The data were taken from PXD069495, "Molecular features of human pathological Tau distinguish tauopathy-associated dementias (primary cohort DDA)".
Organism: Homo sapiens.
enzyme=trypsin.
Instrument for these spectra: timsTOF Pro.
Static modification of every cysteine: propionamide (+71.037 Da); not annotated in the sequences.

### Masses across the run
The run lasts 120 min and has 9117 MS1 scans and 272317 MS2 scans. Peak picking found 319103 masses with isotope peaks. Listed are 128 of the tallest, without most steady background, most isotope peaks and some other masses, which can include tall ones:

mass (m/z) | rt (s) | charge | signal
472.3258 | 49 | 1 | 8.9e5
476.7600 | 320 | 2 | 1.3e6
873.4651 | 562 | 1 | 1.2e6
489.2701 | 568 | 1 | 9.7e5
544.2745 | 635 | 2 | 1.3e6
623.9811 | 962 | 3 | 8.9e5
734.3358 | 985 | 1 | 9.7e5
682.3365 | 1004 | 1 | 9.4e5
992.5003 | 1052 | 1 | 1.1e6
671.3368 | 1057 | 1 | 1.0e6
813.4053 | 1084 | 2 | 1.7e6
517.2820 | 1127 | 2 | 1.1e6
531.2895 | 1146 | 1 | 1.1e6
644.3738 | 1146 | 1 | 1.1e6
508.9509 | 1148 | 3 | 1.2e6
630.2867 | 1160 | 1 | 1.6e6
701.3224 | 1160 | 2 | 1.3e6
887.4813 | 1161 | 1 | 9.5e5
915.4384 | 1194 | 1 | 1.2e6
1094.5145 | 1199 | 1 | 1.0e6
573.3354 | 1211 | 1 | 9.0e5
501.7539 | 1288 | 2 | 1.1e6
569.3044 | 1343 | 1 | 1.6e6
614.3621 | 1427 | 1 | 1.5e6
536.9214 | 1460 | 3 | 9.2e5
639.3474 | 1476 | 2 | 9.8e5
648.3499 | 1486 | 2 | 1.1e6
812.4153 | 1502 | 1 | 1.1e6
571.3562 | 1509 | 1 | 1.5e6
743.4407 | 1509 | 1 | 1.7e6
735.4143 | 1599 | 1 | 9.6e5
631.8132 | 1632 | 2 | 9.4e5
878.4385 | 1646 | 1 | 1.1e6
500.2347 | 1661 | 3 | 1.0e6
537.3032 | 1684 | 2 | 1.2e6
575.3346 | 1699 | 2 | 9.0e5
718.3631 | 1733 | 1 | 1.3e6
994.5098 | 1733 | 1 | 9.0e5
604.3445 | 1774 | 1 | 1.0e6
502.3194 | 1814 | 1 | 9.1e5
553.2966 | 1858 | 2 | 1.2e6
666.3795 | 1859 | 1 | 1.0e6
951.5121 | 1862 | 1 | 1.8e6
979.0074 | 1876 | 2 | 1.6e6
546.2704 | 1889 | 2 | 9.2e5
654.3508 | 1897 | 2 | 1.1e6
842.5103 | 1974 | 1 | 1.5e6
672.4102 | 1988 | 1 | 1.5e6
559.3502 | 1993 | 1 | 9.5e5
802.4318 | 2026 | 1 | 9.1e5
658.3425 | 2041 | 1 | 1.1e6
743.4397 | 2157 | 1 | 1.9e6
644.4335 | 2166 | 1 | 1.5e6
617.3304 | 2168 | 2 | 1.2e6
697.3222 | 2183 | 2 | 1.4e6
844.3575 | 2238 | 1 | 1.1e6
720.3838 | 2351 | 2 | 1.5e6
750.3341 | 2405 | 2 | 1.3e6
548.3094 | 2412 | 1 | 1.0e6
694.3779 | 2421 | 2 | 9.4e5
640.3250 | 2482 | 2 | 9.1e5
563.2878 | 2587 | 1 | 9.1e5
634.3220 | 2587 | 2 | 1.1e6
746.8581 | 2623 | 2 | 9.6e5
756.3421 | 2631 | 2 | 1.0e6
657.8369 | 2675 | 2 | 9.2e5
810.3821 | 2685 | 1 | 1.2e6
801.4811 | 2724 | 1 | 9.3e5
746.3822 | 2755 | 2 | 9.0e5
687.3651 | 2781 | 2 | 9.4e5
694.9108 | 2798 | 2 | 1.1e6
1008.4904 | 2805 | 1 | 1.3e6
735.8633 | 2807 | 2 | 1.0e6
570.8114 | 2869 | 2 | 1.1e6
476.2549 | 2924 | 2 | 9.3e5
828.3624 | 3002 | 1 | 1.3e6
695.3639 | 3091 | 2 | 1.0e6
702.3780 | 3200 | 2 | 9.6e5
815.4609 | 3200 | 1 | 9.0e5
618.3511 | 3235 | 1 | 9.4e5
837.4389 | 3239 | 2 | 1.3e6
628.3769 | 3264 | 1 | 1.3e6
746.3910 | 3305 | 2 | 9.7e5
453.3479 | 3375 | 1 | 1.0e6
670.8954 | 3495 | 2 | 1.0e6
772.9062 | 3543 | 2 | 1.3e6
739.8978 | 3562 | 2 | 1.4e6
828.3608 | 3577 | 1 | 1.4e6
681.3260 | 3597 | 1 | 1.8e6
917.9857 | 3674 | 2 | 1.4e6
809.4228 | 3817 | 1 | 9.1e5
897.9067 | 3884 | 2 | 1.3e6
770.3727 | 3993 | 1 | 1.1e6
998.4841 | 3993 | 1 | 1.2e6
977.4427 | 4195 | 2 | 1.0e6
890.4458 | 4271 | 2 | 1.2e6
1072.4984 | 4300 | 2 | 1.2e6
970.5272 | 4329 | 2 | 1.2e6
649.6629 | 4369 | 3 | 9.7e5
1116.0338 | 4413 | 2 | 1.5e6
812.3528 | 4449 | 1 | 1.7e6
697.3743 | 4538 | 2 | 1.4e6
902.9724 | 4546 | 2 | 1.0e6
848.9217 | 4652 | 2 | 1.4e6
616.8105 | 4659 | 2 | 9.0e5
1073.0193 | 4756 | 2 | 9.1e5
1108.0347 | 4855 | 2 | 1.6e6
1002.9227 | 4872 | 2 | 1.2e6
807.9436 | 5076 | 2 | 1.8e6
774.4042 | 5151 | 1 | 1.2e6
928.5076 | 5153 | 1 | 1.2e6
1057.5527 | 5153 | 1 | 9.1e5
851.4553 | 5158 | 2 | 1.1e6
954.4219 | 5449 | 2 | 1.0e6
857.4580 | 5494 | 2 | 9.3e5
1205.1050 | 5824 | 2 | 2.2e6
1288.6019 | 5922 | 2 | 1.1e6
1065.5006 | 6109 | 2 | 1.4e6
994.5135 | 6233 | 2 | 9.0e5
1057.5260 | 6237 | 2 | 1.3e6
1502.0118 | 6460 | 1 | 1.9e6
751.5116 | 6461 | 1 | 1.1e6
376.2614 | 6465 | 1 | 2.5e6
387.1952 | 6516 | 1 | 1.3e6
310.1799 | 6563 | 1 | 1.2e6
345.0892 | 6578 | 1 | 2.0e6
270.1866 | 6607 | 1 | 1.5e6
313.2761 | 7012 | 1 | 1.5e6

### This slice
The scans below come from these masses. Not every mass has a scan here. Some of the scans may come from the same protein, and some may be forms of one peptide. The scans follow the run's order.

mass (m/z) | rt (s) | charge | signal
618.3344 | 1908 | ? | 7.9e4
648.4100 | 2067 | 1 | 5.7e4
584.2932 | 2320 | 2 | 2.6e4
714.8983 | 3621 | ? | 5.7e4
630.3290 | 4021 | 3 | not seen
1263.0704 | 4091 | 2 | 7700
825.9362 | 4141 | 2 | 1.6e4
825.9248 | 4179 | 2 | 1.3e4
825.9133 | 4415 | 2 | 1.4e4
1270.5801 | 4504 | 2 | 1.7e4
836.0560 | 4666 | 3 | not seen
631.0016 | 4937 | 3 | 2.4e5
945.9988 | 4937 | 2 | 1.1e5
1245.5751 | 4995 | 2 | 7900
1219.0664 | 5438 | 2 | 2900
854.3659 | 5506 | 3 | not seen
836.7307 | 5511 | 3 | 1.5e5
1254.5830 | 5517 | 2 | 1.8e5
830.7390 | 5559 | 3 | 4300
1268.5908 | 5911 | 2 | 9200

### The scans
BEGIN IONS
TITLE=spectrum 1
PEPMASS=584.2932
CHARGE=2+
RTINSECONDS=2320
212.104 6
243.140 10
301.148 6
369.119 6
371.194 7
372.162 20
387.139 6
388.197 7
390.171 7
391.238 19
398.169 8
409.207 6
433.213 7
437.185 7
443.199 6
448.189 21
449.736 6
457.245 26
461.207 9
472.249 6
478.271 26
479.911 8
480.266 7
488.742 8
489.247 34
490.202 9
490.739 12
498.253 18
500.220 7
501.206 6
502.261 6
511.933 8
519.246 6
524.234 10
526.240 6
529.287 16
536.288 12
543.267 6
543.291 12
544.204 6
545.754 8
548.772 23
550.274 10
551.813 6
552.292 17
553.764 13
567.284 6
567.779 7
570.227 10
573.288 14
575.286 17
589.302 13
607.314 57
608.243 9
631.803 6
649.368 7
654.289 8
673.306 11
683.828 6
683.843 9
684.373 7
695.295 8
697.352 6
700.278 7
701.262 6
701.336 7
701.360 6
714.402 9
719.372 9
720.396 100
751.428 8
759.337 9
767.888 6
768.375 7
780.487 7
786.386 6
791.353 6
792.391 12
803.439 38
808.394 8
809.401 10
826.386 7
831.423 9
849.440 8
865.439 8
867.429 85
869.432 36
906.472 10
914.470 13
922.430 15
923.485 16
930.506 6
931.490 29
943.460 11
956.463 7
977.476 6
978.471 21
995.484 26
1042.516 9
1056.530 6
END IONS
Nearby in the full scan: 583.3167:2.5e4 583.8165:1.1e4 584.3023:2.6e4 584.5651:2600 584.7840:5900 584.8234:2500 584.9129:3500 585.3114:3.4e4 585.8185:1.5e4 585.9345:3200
Peak annotations:
391.238	y(3) +MIK
478.271	y(4) +S
607.314	y(5) +E
720.396	y(6) +L
867.429	y(7) +M[+15.9949]
995.484	y(8) +Q
498.253	y(8)^2
548.772	y(9)^2 +T
301.148	b(3) +ATQ
448.189	b(4) +M[+15.9949]
589.302	y(5)-H2O
803.439	y(7)-CH4SO
931.490	y(8)-CH4SO
977.476	y(8)-H2O
978.471	y(8)-NH3
489.247	y(8)-H2O^2
543.267	b(5)-H2O
759.337	b(7)-H2O
552.292	precursor-CH4SO^2
575.286	precursor-H2O^2
372.162	int M[+15.9949]LE-H2O
390.171	int M[+15.9949]LE
461.207	int LESM
Possible identities:
1) ATQM[+15.9949]LESMIK [very high, 99%]

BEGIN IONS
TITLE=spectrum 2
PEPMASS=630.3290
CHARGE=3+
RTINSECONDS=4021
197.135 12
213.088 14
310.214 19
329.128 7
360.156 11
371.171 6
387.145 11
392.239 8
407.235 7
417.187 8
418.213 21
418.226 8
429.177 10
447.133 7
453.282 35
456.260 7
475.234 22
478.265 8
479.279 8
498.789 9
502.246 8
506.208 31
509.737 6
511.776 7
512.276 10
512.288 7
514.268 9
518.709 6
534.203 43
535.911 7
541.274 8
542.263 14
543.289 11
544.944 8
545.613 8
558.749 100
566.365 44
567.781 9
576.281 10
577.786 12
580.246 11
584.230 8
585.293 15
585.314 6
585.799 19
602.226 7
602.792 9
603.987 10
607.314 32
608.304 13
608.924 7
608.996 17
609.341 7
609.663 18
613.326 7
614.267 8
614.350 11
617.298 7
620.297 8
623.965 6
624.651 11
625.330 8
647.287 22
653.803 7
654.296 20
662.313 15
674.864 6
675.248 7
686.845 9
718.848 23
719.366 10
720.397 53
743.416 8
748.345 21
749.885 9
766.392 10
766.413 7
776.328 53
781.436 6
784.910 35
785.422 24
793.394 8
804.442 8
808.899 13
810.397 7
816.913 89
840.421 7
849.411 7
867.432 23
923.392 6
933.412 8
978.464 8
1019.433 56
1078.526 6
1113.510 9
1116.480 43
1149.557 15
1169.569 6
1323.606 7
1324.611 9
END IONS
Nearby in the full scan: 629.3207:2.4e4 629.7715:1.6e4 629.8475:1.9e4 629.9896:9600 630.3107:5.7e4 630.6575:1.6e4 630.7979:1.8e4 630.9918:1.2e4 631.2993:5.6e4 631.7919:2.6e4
Against scan 1, this peptide measures about 721.39 Da heavier. The peaks in common include scan 1's y(4), y(5), y(6) and y(7). Shifted by that mass: that scan's b(4) to 1169.569 (b(11) here).
Peak annotations:
478.265	y(4)
607.314	y(5) +E
720.397	y(6) +L
867.432	y(7) +M[+15.9949]
1078.526	y(9) +T[-18.0106]Q
1149.557	y(10) +A
1323.606	y(11) +C
662.313	y(11)^2
718.848	y(12)^2 +I
816.913	y(14)^2 +PV
544.944	y(14)^3
453.282	b(5)
566.365	b(6) +I
511.776	b(10)^2
1169.569	b(11) +M[+15.9949]
585.293	b(11)^2
749.885	b(14)^2 +LES
849.411	y(7)-H2O
978.464	y(8)-NH3
653.803	y(11)-NH3^2
784.910	y(14)-CH4SO^2
576.281	b(11)-H2O^2
608.996	precursor-CH4SO^3
624.651	precursor-NH3^3
310.214	int PVI
329.128	int CAT[-18.0106]
585.799	b(11)^2+i
1324.611	y(11)+i
Possible identities:
1) AGKPVICAT[-18.0106]QM[+15.9949]LESMIK [high, 90%]

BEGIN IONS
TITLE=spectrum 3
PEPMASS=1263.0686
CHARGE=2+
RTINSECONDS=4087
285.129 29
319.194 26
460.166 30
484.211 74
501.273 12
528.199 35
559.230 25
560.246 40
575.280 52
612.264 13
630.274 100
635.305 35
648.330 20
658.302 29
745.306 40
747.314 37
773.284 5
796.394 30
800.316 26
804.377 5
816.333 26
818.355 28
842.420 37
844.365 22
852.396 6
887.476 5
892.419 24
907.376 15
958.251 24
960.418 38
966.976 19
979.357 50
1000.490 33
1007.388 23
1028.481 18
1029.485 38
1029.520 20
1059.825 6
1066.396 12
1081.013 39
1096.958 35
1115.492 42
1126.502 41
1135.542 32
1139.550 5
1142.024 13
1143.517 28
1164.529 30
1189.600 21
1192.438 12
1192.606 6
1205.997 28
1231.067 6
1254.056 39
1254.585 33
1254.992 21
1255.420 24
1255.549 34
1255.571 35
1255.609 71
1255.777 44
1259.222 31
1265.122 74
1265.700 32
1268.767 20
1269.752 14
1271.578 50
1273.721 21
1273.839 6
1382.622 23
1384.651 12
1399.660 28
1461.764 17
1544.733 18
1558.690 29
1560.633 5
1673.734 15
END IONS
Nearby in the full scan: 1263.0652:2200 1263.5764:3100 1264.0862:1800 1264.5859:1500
Peak annotations:
319.194	y(3) +TAK
1139.550	y(10)
1254.585	y(11) +D
1382.622	y(13) +GA
460.166	b(5)
559.230	b(6) +V
630.274	b(7) +A
745.306	b(8) +N[+0.9840]
816.333	b(9) +A
1028.481	b(11) +VL
1143.517	b(12) +D
1271.578	b(14) +GA
1560.633	b(16) +DC
1673.734	b(17) +I
612.264	b(7)-H2O
1126.502	b(12)-NH3
1000.490	a(11)
1231.067	precursor-CH4SO^2
1254.056	precursor-H2O^2
Possible identities:
1) AEGSDVAN[+0.9840]AVLDGADCIM[+15.9949]LSGETAK [very high, 98%]

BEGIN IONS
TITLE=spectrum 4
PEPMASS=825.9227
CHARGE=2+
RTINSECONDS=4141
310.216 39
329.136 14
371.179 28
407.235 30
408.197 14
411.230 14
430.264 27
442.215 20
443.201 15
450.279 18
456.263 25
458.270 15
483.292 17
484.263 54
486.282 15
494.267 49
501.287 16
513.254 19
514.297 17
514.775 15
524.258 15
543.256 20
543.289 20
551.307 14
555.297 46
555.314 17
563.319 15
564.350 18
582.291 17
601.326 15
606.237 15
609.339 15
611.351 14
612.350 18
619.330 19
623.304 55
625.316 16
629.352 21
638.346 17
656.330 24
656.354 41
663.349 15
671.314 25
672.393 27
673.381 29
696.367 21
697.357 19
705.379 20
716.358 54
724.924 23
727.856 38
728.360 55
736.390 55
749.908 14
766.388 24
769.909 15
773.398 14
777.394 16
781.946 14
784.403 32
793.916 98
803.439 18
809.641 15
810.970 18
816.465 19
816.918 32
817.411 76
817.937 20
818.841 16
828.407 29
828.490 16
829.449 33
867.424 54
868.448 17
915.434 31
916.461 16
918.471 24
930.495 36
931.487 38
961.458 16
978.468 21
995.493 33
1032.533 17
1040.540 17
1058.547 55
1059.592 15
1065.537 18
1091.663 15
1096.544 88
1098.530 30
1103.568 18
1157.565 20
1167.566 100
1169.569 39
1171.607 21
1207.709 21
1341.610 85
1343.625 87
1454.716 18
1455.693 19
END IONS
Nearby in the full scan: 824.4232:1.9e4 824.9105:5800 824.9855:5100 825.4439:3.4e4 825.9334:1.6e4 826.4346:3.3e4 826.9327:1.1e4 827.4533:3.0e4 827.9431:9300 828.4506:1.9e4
Compared with scan 1, the neutral mass is about 483.26 Da heavier. Shared peaks include that scan's y(7) and y(8). Shifted by that mass: that scan's b(3) to 784.403 (b(7) here).
Peak annotations:
407.235	y(3) +M[+15.9949]IK
494.267	y(4) +S
623.304	y(5) +E
736.390	y(6) +L
867.424	y(7) +M
995.493	y(8) +Q
1096.544	y(9) +T
1167.566	y(10) +A
1341.610	y(11) +C
671.314	y(11)^2
1454.716	y(12) +I
727.856	y(12)^2
777.394	y(13)^2 +V
310.216	b(3) +PVI
484.263	b(4) +C
555.297	b(5) +A
656.354	b(6) +T
784.403	b(7) +Q
915.434	b(8) +M
1157.565	b(10) +LE
430.264	y(4)-CH4SO
672.393	y(6)-CH4SO
803.439	y(7)-CH4SO
931.487	y(8)-CH4SO
978.468	y(8)-NH3
766.388	b(7)-H2O
456.263	a(4)
793.916	precursor-CH4SO^2
816.918	precursor-H2O^2
817.411	precursor-NH3^2
728.360	y(12)^2+i
Possible identities:
1) PVICATQMLESM[+15.9949]IK [very high, 99%]

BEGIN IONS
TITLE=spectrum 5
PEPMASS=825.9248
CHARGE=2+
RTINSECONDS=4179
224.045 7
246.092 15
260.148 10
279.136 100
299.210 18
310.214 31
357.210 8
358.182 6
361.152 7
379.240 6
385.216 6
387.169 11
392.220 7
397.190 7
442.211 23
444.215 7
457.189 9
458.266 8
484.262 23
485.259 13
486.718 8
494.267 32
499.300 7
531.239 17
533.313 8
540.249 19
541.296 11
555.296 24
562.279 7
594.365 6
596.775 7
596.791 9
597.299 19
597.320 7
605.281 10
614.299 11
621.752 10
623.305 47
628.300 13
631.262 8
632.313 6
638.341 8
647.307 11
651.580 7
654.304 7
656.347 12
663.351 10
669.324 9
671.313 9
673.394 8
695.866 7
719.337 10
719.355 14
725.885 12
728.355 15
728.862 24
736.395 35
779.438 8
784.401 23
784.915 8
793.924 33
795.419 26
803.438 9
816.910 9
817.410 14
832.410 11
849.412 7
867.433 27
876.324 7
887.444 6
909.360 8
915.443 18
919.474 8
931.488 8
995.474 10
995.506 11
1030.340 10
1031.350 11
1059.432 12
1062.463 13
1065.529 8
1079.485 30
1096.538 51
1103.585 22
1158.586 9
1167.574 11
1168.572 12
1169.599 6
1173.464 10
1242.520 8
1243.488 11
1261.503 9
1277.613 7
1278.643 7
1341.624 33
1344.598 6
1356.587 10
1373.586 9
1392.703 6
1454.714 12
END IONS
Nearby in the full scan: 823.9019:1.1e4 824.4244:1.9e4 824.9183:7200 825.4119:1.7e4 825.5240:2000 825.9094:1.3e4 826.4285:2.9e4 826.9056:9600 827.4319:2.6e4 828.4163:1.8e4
The same precursor as scan 4. Shared peaks include that scan's y(6), y(7), y(8), y(9), y(10), y(11), y(11)^2 and y(12).
Peak annotations:
494.267	y(4)
623.305	y(5) +E
736.395	y(6) +L
867.433	y(7) +M
995.474	y(8) +Q
1096.538	y(9) +T
1167.574	y(10) +A
1341.624	y(11) +C
671.313	y(11)^2
1454.714	y(12) +I
310.214	b(3) +PVI
484.262	b(4) +C
555.296	b(5) +A
656.347	b(6) +T
784.401	b(7) +Q
915.443	b(8) +M
719.355	y(6)-NH3
803.438	y(7)-CH4SO
849.412	y(7)-H2O
931.488	y(8)-CH4SO
1103.585	y(10)-CH4SO
719.337	y(12)-NH3^2
638.341	b(6)-H2O
887.444	a(8)
793.924	precursor-CH4SO^2
816.910	precursor-H2O^2
817.410	precursor-NH3^2
361.152	int TQM
1168.572	y(10)+i
Possible identities:
1) PVICATQMLESM[+15.9949]IK [very high, 99%]

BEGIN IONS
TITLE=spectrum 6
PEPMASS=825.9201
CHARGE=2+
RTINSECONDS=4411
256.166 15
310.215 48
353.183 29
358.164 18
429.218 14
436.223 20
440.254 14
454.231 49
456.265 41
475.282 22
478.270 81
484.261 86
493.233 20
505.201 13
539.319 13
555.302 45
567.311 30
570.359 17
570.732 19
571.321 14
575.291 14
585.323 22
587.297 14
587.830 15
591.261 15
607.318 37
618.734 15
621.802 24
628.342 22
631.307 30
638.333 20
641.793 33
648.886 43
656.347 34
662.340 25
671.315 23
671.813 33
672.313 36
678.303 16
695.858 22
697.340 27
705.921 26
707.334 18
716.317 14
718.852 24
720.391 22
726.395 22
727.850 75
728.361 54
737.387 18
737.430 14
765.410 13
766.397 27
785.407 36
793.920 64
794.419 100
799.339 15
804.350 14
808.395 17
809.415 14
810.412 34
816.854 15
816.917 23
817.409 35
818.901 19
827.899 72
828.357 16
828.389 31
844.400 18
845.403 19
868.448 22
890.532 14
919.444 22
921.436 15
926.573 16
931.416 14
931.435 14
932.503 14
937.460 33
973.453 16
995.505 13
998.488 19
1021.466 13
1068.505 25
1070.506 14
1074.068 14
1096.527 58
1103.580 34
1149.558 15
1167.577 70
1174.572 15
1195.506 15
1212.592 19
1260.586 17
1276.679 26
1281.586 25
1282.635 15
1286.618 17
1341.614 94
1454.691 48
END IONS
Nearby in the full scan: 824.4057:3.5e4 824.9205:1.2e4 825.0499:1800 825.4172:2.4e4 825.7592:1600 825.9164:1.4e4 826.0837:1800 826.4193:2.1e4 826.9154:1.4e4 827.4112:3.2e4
Same precursor as scan 4, but 4 min later. A modification may sit on another residue here, which would move the fragments between the two sites. The peaks in common include scan 4's b(6), y(8), y(9), y(10), y(11), y(11)^2, y(12) and y(12)^2.
Peak annotations:
478.270	y(4)
607.318	y(5) +E
720.391	y(6) +L
995.505	y(8) +QM[+15.9949]
1096.527	y(9) +T
1167.577	y(10) +A
1341.614	y(11) +C
671.315	y(11)^2
1454.691	y(12) +I
727.850	y(12)^2
310.215	b(3) +PVI
484.261	b(4) +C
555.302	b(5) +A
656.347	b(6) +T
931.435	b(8) +QM[+15.9949]
1260.586	b(11) +LES
1103.580	y(10)-CH4SO
1149.558	y(10)-H2O
575.291	y(10)-H2O^2
695.858	y(12)-CH4SO^2
718.852	y(12)-H2O^2
638.333	b(6)-H2O
766.397	b(7)-H2O
456.265	a(4)
793.920	precursor-CH4SO^2
816.917	precursor-H2O^2
817.409	precursor-NH3^2
671.813	y(11)^2+i
672.313	y(11)^2+2i
794.419	precursor-CH4SO^2+i
Possible identities:
1) PVICATQM[+15.9949]LESMIK [very high, 99%]

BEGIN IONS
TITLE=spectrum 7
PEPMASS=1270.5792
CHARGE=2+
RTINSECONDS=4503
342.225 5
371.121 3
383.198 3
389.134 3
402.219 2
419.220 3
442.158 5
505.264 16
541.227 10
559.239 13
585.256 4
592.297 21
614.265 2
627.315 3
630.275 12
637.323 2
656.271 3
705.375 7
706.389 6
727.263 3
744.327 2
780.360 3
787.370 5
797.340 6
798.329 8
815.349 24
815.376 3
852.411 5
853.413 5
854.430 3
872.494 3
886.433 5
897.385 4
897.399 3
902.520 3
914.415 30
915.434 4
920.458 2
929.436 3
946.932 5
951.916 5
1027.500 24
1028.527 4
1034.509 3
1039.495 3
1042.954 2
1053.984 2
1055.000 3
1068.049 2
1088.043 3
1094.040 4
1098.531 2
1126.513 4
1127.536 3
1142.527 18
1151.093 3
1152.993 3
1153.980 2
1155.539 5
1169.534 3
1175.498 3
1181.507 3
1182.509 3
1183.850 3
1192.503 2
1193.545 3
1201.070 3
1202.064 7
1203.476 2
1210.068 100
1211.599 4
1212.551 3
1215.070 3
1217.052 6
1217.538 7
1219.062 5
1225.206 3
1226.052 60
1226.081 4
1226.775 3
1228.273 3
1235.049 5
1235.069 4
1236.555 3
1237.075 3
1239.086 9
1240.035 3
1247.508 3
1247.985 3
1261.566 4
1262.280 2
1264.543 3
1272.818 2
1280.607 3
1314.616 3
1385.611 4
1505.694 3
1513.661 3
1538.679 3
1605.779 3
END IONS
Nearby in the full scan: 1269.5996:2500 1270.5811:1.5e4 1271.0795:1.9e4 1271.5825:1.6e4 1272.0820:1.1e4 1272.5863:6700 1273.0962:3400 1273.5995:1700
Peak annotations:
505.264	y(5)
592.297	y(6) +S
705.375	y(7) +L
1155.539	y(10) +CIM[+31.9898]
1513.661	y(14)
1098.531	y(21)^2
1235.069	y(24)^2 +EGS
559.239	b(6)
630.275	b(7) +A
744.327	b(8) +N
815.349	b(9) +A
914.415	b(10) +V
1027.500	b(11) +L
1142.527	b(12) +D
1385.611	b(15) +GAD
946.932	y(18)-H2O^2
1226.052	y(24)-H2O^2
442.158	b(5)-H2O
541.227	b(6)-H2O
797.340	b(9)-H2O
798.329	b(9)-NH3
897.399	b(10)-NH3
1182.509	b(13)-NH3
886.433	a(10)
1261.566	precursor-H2O^2
389.134	int EGSD
Possible identities:
1) AEGSDVANAVLDGADCIM[+31.9898]LSGETAK [high, 90%]

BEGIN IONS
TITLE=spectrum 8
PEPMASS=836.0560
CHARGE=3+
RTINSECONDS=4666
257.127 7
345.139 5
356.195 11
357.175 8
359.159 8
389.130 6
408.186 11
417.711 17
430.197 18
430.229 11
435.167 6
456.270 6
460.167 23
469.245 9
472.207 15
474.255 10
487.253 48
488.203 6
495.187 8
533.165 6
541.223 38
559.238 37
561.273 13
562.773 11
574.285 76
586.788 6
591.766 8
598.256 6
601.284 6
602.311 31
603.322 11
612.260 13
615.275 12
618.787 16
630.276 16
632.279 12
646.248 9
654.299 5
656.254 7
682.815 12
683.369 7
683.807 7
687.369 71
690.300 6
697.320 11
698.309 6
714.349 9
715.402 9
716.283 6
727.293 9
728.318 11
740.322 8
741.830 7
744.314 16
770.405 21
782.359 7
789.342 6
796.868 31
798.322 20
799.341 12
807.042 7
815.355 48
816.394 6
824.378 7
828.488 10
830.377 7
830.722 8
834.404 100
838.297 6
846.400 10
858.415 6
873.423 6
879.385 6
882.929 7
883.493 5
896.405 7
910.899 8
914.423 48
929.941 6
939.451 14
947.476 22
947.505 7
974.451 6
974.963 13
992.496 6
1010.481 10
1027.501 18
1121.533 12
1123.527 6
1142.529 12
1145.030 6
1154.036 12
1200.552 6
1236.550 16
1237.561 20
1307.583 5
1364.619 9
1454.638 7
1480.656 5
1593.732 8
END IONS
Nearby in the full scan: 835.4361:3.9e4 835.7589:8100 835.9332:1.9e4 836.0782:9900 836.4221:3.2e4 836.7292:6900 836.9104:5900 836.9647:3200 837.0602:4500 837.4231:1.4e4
Relative to scan 3, the neutral mass is about 18.98 Da lighter. Recurring here: that scan's b(5), b(6) and b(7).
Peak annotations:
430.229	y(4)
487.253	y(5) +G
574.285	y(6) +S
687.369	y(7) +L
834.404	y(8) +M[+15.9949]
417.711	y(8)^2
947.476	y(9) +I
474.255	y(9)^2
1121.533	y(10) +C
561.273	y(10)^2
1236.550	y(11) +D
618.787	y(11)^2
1307.583	y(12) +A
654.299	y(12)^2
1364.619	y(13) +G
682.815	y(13)^2
740.322	y(14)^2 +D
796.868	y(15)^2 +L
846.400	y(16)^2 +V
974.451	y(19)^2 +ANA
345.139	b(4)
460.167	b(5) +D
559.238	b(6) +V
630.276	b(7) +A
744.314	b(8) +N
815.355	b(9) +A
914.423	b(10) +V
1027.501	b(11) +L
1142.529	b(12) +D
469.245	y(5)-H2O
770.405	y(8)-CH4SO
816.394	y(8)-H2O
883.493	y(9)-CH4SO
586.788	y(11)-CH4SO^2
873.423	y(17)-NH3^2
929.941	y(18)-H2O^2
1145.030	y(23)-NH3^2
541.223	b(6)-H2O
612.260	b(7)-H2O
727.293	b(8)-NH3
798.322	b(9)-NH3
896.405	b(10)-H2O
1010.481	b(11)-NH3
830.377	precursor-NH3^3
257.127	int ANA
356.195	int VANA
357.175	int LDGA
359.159	int GSDV
389.130	int EGSD
1237.561	y(11)+i
Possible identities:
1) AEGSDVANAVLDGADCIM[+15.9949]LSGET[-18.0106]AK [low, 60%]
2) AEGSDVANAVLDGADCIM[+15.9949]LSGE[-18.0106]TAK [very low, 30%]

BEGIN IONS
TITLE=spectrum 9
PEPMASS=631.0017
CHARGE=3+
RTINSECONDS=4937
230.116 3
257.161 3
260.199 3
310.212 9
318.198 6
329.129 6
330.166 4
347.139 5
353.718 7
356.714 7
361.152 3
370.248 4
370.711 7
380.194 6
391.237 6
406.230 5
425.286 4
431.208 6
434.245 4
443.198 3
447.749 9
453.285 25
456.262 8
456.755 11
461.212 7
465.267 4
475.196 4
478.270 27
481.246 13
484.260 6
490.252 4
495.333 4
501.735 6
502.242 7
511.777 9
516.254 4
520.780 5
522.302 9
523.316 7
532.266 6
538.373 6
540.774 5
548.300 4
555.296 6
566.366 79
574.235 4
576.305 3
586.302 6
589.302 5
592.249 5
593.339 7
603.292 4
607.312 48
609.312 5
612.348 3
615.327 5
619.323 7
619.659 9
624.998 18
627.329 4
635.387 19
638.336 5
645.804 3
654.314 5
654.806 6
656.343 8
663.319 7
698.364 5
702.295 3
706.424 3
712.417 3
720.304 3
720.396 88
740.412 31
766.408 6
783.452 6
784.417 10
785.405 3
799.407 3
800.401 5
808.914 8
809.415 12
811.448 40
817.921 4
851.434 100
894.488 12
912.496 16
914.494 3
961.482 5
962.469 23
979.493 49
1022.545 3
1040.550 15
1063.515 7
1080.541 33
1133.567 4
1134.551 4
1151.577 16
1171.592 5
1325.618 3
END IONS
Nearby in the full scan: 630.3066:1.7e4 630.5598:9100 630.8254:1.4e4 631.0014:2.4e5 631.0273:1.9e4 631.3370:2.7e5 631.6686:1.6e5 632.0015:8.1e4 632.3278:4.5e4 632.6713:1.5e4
Against scan 2, this peptide measures about 2.02 Da heavier. Recurring here: scan 2's b(5), b(6), y(4), y(5) and y(6). Moved by the same mass, divided by the ion's charge: scan 2's b(11) to 1171.592, b(11)^2 to 586.302, y(9) to 1080.541, y(10) to 1151.577, y(11) to 1325.618.
Peak annotations:
260.199	y(2) +IK
391.237	y(3) +M
478.270	y(4) +S
607.312	y(5) +E
720.396	y(6) +L
851.434	y(7) +M
979.493	y(8) +Q
490.252	y(8)^2
1080.541	y(9) +T
540.774	y(9)^2
1151.577	y(10) +A
1325.618	y(11) +C
663.319	y(11)^2
817.921	y(14)^2 +PVI
257.161	b(3) +AGK
453.285	b(5) +PV
566.366	b(6) +I
740.412	b(7) +C
370.711	b(7)^2
811.448	b(8) +A
406.230	b(8)^2
912.496	b(9) +T
456.755	b(9)^2
1040.550	b(10) +Q
520.780	b(10)^2
1171.592	b(11) +M
586.302	b(11)^2
589.302	y(5)-H2O
961.482	y(8)-H2O
962.469	y(8)-NH3
481.246	y(8)-H2O^2
1063.515	y(9)-NH3
532.266	y(9)-NH3^2
1133.567	y(10)-H2O
1134.551	y(10)-NH3
654.314	y(11)-H2O^2
654.806	y(11)-NH3^2
808.914	y(14)-H2O^2
809.415	y(14)-NH3^2
894.488	b(9)-H2O
447.749	b(9)-H2O^2
1022.545	b(10)-H2O
511.777	b(10)-H2O^2
698.364	b(13)-H2O^2
425.286	a(5)
538.373	a(6)
712.417	a(7)
783.452	a(8)
624.998	precursor-H2O^3
310.212	int PVI
329.129	int CAT-H2O
330.166	int LES
347.139	int CAT
361.152	int TQM
475.196	int CATQ
484.260	int PVIC
555.296	int PVICA
656.343	int PVICAT
Possible identities:
1) AGKPVICATQMLESMIK [very high, 99%]

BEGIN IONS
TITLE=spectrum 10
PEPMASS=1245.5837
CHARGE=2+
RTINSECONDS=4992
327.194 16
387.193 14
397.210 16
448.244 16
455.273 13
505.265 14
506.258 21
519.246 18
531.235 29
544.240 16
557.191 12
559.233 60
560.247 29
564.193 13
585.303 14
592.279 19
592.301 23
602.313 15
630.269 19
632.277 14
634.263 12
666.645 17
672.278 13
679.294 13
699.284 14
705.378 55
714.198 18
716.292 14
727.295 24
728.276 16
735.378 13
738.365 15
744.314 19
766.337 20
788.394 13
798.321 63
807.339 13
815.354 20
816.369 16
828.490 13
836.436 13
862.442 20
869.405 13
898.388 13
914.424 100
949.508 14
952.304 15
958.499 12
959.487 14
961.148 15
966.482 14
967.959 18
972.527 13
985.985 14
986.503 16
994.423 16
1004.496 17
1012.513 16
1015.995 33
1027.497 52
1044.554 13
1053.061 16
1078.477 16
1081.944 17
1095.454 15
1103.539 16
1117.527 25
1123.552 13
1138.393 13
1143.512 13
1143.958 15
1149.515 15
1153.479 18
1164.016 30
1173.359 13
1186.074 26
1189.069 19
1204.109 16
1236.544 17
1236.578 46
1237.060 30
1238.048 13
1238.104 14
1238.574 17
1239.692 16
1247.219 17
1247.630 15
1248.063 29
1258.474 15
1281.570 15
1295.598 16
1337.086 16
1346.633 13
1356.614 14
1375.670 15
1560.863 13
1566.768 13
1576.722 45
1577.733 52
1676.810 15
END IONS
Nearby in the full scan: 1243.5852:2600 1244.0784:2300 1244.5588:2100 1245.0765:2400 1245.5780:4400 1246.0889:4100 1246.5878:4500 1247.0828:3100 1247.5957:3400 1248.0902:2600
Compared with scan 7, this peptide measures about 49.99 Da lighter. Recurring here: that scan's b(7), b(8), b(9), b(10), b(11), y(5), y(6) and y(7).
Peak annotations:
448.244	y(4)
505.265	y(5) +G
592.301	y(6) +S
705.378	y(7) +L
949.508	y(9) +IM
1123.552	y(10) +C
1238.574	y(11) +D
1576.722	y(15)
966.482	y(19)^2
1015.995	y(20)^2 +V
559.233	b(6)
630.269	b(7) +A
744.314	b(8) +N
815.354	b(9) +A
914.424	b(10) +V
1027.497	b(11) +L
727.295	b(8)-NH3
798.321	b(9)-NH3
1236.578	precursor-H2O^2
1237.060	precursor-NH3^2
1577.733	y(15)+i
Possible identities:
1) AEGSDVANAVLD[-18.0106]GADCIMLSGETAK [moderate, 80%]

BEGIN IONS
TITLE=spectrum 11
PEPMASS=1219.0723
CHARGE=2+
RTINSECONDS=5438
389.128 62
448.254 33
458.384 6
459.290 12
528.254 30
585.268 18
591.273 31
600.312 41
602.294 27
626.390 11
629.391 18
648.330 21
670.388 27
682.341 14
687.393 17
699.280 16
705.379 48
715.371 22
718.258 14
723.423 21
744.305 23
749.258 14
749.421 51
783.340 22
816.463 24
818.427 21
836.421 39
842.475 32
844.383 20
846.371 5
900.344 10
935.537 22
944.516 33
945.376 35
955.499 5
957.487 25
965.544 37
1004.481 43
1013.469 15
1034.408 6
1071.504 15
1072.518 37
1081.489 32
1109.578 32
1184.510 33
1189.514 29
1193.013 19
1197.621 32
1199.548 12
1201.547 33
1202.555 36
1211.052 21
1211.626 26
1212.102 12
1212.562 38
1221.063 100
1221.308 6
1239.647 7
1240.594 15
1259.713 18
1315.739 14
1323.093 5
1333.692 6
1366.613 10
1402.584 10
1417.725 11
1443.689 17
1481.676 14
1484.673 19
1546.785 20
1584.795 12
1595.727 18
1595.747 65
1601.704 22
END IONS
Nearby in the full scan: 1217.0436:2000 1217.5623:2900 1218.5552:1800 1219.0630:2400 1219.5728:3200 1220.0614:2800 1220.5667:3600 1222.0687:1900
Peak annotations:
705.379	y(7)
836.421	y(8) +M
1366.613	y(13)
1481.676	y(14) +D
389.128	b(4)
744.305	b(8)
1071.504	b(11) +VLD
1199.548	b(13) +GA
1601.704	b(16) +DCI
Possible identities:
1) EGSDVANAVLDGADCIMLSGETAK [low, 45%]

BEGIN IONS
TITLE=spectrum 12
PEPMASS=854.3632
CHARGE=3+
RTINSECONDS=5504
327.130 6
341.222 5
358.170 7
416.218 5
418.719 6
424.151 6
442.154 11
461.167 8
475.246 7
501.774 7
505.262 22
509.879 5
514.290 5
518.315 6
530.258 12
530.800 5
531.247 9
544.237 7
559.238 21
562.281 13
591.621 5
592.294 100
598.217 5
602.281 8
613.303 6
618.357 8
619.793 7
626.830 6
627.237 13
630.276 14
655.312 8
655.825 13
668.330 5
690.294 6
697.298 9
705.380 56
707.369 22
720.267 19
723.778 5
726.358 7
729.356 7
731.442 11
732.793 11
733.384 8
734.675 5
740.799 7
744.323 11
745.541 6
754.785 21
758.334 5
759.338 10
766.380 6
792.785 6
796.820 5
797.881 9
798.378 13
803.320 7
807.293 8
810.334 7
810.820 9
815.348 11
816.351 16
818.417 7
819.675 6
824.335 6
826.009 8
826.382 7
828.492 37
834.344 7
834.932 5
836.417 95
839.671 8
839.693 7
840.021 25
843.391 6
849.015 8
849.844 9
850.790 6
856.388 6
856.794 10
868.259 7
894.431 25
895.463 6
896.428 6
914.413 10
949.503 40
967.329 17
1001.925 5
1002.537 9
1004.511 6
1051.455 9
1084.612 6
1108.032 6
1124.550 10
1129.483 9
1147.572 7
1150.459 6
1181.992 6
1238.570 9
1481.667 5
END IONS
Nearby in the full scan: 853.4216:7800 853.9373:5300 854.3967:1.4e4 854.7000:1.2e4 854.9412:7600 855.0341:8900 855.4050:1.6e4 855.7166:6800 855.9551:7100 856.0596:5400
Relative to scan 7, this peptide measures about 20.92 Da heavier. Recurring here: scan 7's b(6), b(7), b(8), b(9), b(10), y(5), y(6) and y(7).
Peak annotations:
505.262	y(5)
592.294	y(6) +S
705.380	y(7) +L
836.417	y(8) +M
418.719	y(8)^2
949.503	y(9) +I
475.246	y(9)^2
562.281	y(10)^2 +C
1238.570	y(11) +D
619.793	y(11)^2
655.312	y(12)^2 +A
824.335	y(15)^2 +LD[+52.9115]G
1001.925	y(19)^2
1051.455	y(20)^2 +V
559.238	b(6)
630.276	b(7) +A
744.323	b(8) +N
815.348	b(9) +A
914.413	b(10) +V
818.417	y(8)-H2O
327.130	b(4)-H2O
442.154	b(5)-H2O
896.428	b(10)-H2O
602.281	a(7)
Possible identities:
1) AEGSDVANAVLDGADCIMLSGETAK and an iron(III) ion in place of three protons (+52.911 Da), position not fixed by the fragments [high, 90%]

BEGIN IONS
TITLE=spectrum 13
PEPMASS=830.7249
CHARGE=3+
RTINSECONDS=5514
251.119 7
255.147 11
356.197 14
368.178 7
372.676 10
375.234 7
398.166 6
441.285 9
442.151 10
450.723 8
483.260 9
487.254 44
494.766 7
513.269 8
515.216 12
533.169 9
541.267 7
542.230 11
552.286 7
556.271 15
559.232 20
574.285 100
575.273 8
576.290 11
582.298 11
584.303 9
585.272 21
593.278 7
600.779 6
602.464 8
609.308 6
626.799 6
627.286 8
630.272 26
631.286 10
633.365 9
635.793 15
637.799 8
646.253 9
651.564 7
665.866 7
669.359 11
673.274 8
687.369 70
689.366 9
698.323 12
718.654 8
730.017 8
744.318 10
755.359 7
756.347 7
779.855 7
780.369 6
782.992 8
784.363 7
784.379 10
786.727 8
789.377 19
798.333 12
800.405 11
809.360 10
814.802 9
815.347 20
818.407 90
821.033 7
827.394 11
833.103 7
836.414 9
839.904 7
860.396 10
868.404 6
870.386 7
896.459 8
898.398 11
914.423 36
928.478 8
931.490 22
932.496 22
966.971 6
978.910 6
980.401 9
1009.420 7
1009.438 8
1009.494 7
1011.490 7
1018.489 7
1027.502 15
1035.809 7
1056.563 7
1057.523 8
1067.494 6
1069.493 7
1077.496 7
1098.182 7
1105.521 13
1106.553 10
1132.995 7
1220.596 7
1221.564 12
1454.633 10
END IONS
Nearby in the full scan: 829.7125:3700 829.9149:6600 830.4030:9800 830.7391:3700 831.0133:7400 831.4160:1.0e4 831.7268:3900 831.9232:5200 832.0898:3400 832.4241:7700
Compared with scan 7, the neutral mass is about 49.99 Da lighter. Recurring here: that scan's b(6), b(7), b(8), b(9), b(10) and b(11).
Peak annotations:
487.254	y(5)
574.285	y(6) +S
687.369	y(7) +L
818.407	y(8) +M
931.490	y(9) +I
1105.521	y(10) +C
559.232	b(6)
630.272	b(7) +A
744.318	b(8) +N
815.347	b(9) +A
914.423	b(10) +V
1027.502	b(11) +L
556.271	y(6)-H2O
669.359	y(7)-H2O
800.405	y(8)-H2O
637.799	y(12)-NH3^2
779.855	y(15)-H2O^2
780.369	y(15)-NH3^2
442.151	b(5)-H2O
798.333	b(9)-NH3
1009.494	b(11)-H2O
932.496	y(9)+i
Possible identities:
1) AEGSDVANAVLDGADCIMLSGET[-18.0106]AK [low, 60%]
2) AEGSDVANAVLDGADCIMLSGE[-18.0106]TAK [very low, 30%]

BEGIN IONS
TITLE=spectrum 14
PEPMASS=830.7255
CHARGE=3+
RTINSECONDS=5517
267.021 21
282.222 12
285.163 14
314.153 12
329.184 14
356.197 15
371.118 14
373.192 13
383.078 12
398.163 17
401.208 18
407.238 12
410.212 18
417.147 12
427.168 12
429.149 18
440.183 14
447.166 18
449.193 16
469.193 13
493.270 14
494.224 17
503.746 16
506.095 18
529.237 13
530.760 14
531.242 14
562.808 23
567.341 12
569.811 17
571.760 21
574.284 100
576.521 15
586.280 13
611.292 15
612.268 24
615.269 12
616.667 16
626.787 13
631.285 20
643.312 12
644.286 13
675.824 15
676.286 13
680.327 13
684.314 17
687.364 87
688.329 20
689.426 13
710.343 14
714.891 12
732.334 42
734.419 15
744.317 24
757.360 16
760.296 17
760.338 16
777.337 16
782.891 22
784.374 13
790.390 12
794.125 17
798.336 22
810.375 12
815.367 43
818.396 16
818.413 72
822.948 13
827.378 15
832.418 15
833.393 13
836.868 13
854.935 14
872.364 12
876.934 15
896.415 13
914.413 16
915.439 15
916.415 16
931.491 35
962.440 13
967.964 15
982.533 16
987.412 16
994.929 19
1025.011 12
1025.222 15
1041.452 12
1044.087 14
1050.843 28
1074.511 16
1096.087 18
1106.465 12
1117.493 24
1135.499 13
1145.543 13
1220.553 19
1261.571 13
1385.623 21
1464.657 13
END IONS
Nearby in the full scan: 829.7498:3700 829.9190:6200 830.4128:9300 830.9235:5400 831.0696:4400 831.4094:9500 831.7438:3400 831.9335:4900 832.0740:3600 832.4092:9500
Peak annotations:
574.284	y(6)
687.364	y(7) +L
818.413	y(8) +M
931.491	y(9) +I
1220.553	y(11) +DC
732.334	y(14)^2 +DGA
1145.543	y(23)^2
744.317	b(8)
815.367	b(9) +A
914.413	b(10) +V
1385.623	b(15)
612.268	b(7)-H2O
798.336	b(9)-NH3
896.415	b(10)-H2O
Possible identities:
1) AEGSDVANAVLDGADCIMLSGET[-18.0106]AK [very low, 20%]
2) AEGSDVANAVLDGADCIMLS[-18.0106]GETAK [very low, 10%]
3) AEGSDVANAVLDGADCIMLSGE[-18.0106]TAK [very low, 10%]

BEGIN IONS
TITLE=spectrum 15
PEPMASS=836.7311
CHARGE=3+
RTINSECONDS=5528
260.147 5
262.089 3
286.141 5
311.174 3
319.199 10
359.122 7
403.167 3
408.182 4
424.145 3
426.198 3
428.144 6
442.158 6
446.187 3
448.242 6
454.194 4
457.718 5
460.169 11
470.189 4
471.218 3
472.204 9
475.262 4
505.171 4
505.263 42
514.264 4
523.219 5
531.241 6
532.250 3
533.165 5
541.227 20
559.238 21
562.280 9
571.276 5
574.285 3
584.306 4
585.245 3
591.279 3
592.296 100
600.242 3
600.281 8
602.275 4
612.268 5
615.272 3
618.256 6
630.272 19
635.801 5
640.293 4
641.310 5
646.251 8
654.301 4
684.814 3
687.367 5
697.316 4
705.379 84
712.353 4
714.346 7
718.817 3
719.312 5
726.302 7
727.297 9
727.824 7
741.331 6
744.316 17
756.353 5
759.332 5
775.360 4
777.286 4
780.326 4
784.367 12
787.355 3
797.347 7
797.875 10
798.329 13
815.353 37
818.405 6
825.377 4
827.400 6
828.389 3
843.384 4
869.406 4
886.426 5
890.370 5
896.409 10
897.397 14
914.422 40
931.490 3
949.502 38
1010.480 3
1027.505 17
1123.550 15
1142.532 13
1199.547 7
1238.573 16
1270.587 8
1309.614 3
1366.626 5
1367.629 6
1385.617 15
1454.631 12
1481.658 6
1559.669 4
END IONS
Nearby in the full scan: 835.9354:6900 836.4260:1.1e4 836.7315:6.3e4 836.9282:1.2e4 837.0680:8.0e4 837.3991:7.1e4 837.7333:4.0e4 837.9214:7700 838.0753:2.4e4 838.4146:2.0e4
Relative to scan 7, this peptide measures about 31.97 Da lighter. The peaks in common include that scan's b(9), b(10), b(11), b(12), b(15), y(5), y(6) and y(7). Moved by the same mass: scan 7's y(10) to 1123.550, y(14) to 1481.658.
Peak annotations:
319.199	y(3) +TAK
448.242	y(4) +E
505.263	y(5) +G
592.296	y(6) +S
705.379	y(7) +L
949.502	y(9) +IM
475.262	y(9)^2
1123.550	y(10) +C
562.280	y(10)^2
1238.573	y(11) +D
1309.614	y(12) +A
1366.626	y(13) +G
1481.658	y(14) +D
741.331	y(14)^2
797.875	y(15)^2 +L
460.169	b(5)
559.238	b(6) +V
630.272	b(7) +A
744.316	b(8) +N
815.353	b(9) +A
914.422	b(10) +V
1027.505	b(11) +L
1142.532	b(12) +D
1199.547	b(13) +G
1270.587	b(14) +A
1385.617	b(15) +D
1559.669	b(16) +C
574.285	y(6)-H2O
687.367	y(7)-H2O
818.405	y(8)-H2O
931.490	y(9)-H2O
442.158	b(5)-H2O
541.227	b(6)-H2O
612.268	b(7)-H2O
726.302	b(8)-H2O
727.297	b(8)-NH3
797.347	b(9)-H2O
798.329	b(9)-NH3
896.409	b(10)-H2O
897.397	b(10)-NH3
1010.480	b(11)-NH3
531.241	a(6)
602.275	a(7)
787.355	a(9)
886.426	a(10)
286.141	int DVA
359.122	int DGAD
403.167	int DCI
1367.629	y(13)+i
Possible identities:
1) AEGSDVANAVLDGADCIMLSGETAK [very high, 99%]

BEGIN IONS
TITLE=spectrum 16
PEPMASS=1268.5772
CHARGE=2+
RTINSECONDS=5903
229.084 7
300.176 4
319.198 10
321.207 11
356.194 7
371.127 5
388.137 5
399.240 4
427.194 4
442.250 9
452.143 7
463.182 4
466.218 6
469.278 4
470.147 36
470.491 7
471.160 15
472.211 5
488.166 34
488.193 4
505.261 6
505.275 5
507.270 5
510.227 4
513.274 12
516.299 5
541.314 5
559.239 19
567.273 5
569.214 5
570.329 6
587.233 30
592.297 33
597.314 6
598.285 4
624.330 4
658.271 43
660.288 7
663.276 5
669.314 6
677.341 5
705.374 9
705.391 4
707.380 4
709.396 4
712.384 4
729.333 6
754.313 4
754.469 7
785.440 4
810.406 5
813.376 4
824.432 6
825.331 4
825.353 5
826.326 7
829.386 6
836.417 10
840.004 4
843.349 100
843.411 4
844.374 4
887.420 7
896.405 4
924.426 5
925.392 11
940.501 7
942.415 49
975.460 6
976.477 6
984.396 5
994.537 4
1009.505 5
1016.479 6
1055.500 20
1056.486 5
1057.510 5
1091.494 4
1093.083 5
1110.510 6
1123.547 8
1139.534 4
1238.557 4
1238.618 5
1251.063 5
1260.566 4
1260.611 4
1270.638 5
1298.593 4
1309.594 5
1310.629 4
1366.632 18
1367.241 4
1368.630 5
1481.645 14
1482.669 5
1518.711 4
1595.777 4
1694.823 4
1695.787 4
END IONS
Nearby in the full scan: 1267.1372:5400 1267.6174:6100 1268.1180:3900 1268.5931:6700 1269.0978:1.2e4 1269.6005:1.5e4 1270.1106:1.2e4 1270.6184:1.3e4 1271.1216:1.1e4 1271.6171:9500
Compared with scan 15, the neutral mass is about 27.97 Da heavier. Shared peaks include scan 15's y(5), y(6), y(7), y(10), y(11), y(12), y(13) and y(14).
Peak annotations:
319.198	y(3) +TAK
505.261	y(5) +GE
592.297	y(6) +S
705.374	y(7) +L
836.417	y(8) +M
1123.547	y(10) +CI
1238.557	y(11) +D
1309.594	y(12) +A
1366.632	y(13) +G
1481.645	y(14) +D
975.460	y(19)^2
229.084	b(2) +[+27.9949]-AE
488.166	b(5) +GSD
587.233	b(6) +V
658.271	b(7) +A
843.349	b(9) +NA
942.415	b(10) +V
1055.500	b(11) +L
1298.593	b(14) +DGA
1016.479	y(20)-NH3^2
470.147	b(5)-H2O
569.214	b(6)-H2O
754.313	b(8)-H2O
825.331	b(9)-H2O
826.326	b(9)-NH3
925.392	b(10)-NH3
559.239	a(6)
356.194	int VANA
Possible identities:
1) [+27.9949]-AEGSDVANAVLDGADCIMLSGETAK [high, 85%]

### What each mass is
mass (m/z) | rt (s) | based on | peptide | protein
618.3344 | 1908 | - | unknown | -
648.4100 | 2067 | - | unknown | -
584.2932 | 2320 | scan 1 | ATQM[+15.9949]LESMIK | PKM
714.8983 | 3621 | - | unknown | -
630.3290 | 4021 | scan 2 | AGKPVICAT[-18.0106]QM[+15.9949]LESMIK | PKM
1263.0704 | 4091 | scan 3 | AEGSDVAN[+0.9840]AVLDGADCIM[+15.9949]LSGETAK | PKM
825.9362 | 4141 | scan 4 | PVICATQMLESM[+15.9949]IK | PKM
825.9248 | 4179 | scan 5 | PVICATQMLESM[+15.9949]IK | PKM
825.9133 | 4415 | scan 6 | PVICATQM[+15.9949]LESMIK | PKM
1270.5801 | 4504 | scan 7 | AEGSDVANAVLDGADCIM[+31.9898]LSGETAK | PKM
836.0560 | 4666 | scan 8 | AEGSDVANAVLDGADCIM[+15.9949]LSGET[-18.0106]AK (site uncertain) | PKM
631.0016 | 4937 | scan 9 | AGKPVICATQMLESMIK | PKM
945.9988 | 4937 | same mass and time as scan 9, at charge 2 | AGKPVICATQMLESMIK | PKM
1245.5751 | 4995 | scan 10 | AEGSDVANAVLD[-18.0106]GADCIMLSGETAK (uncertain) | PKM, if the peptide is right
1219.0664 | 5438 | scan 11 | EGSDVANAVLDGADCIMLSGETAK (only a guess) | PKM, if the peptide is right
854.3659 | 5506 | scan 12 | AEGSDVANAVLDGADCIMLSGETAK and an iron(III) ion in place of three protons (+52.911 Da), position not fixed by the fragments | PKM
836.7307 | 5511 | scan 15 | AEGSDVANAVLDGADCIMLSGETAK | PKM
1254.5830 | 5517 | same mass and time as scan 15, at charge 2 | AEGSDVANAVLDGADCIMLSGETAK | PKM
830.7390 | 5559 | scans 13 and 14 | AEGSDVANAVLDGADCIMLSGET[-18.0106]AK (site uncertain) | PKM
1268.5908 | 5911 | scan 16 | [+27.9949]-AEGSDVANAVLDGADCIMLSGETAK | PKM

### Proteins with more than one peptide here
- Scans 1, 2, 3, 4, 5, 6, 7, 8, 9, 12, 13, 15 and 16: 4 peptides of Pyruvate kinase PKM (PKM, P14618). These scans cover residues 320-336 and 343-367 of its 531 residues. Scans 10, 11 and 14 may belong here too.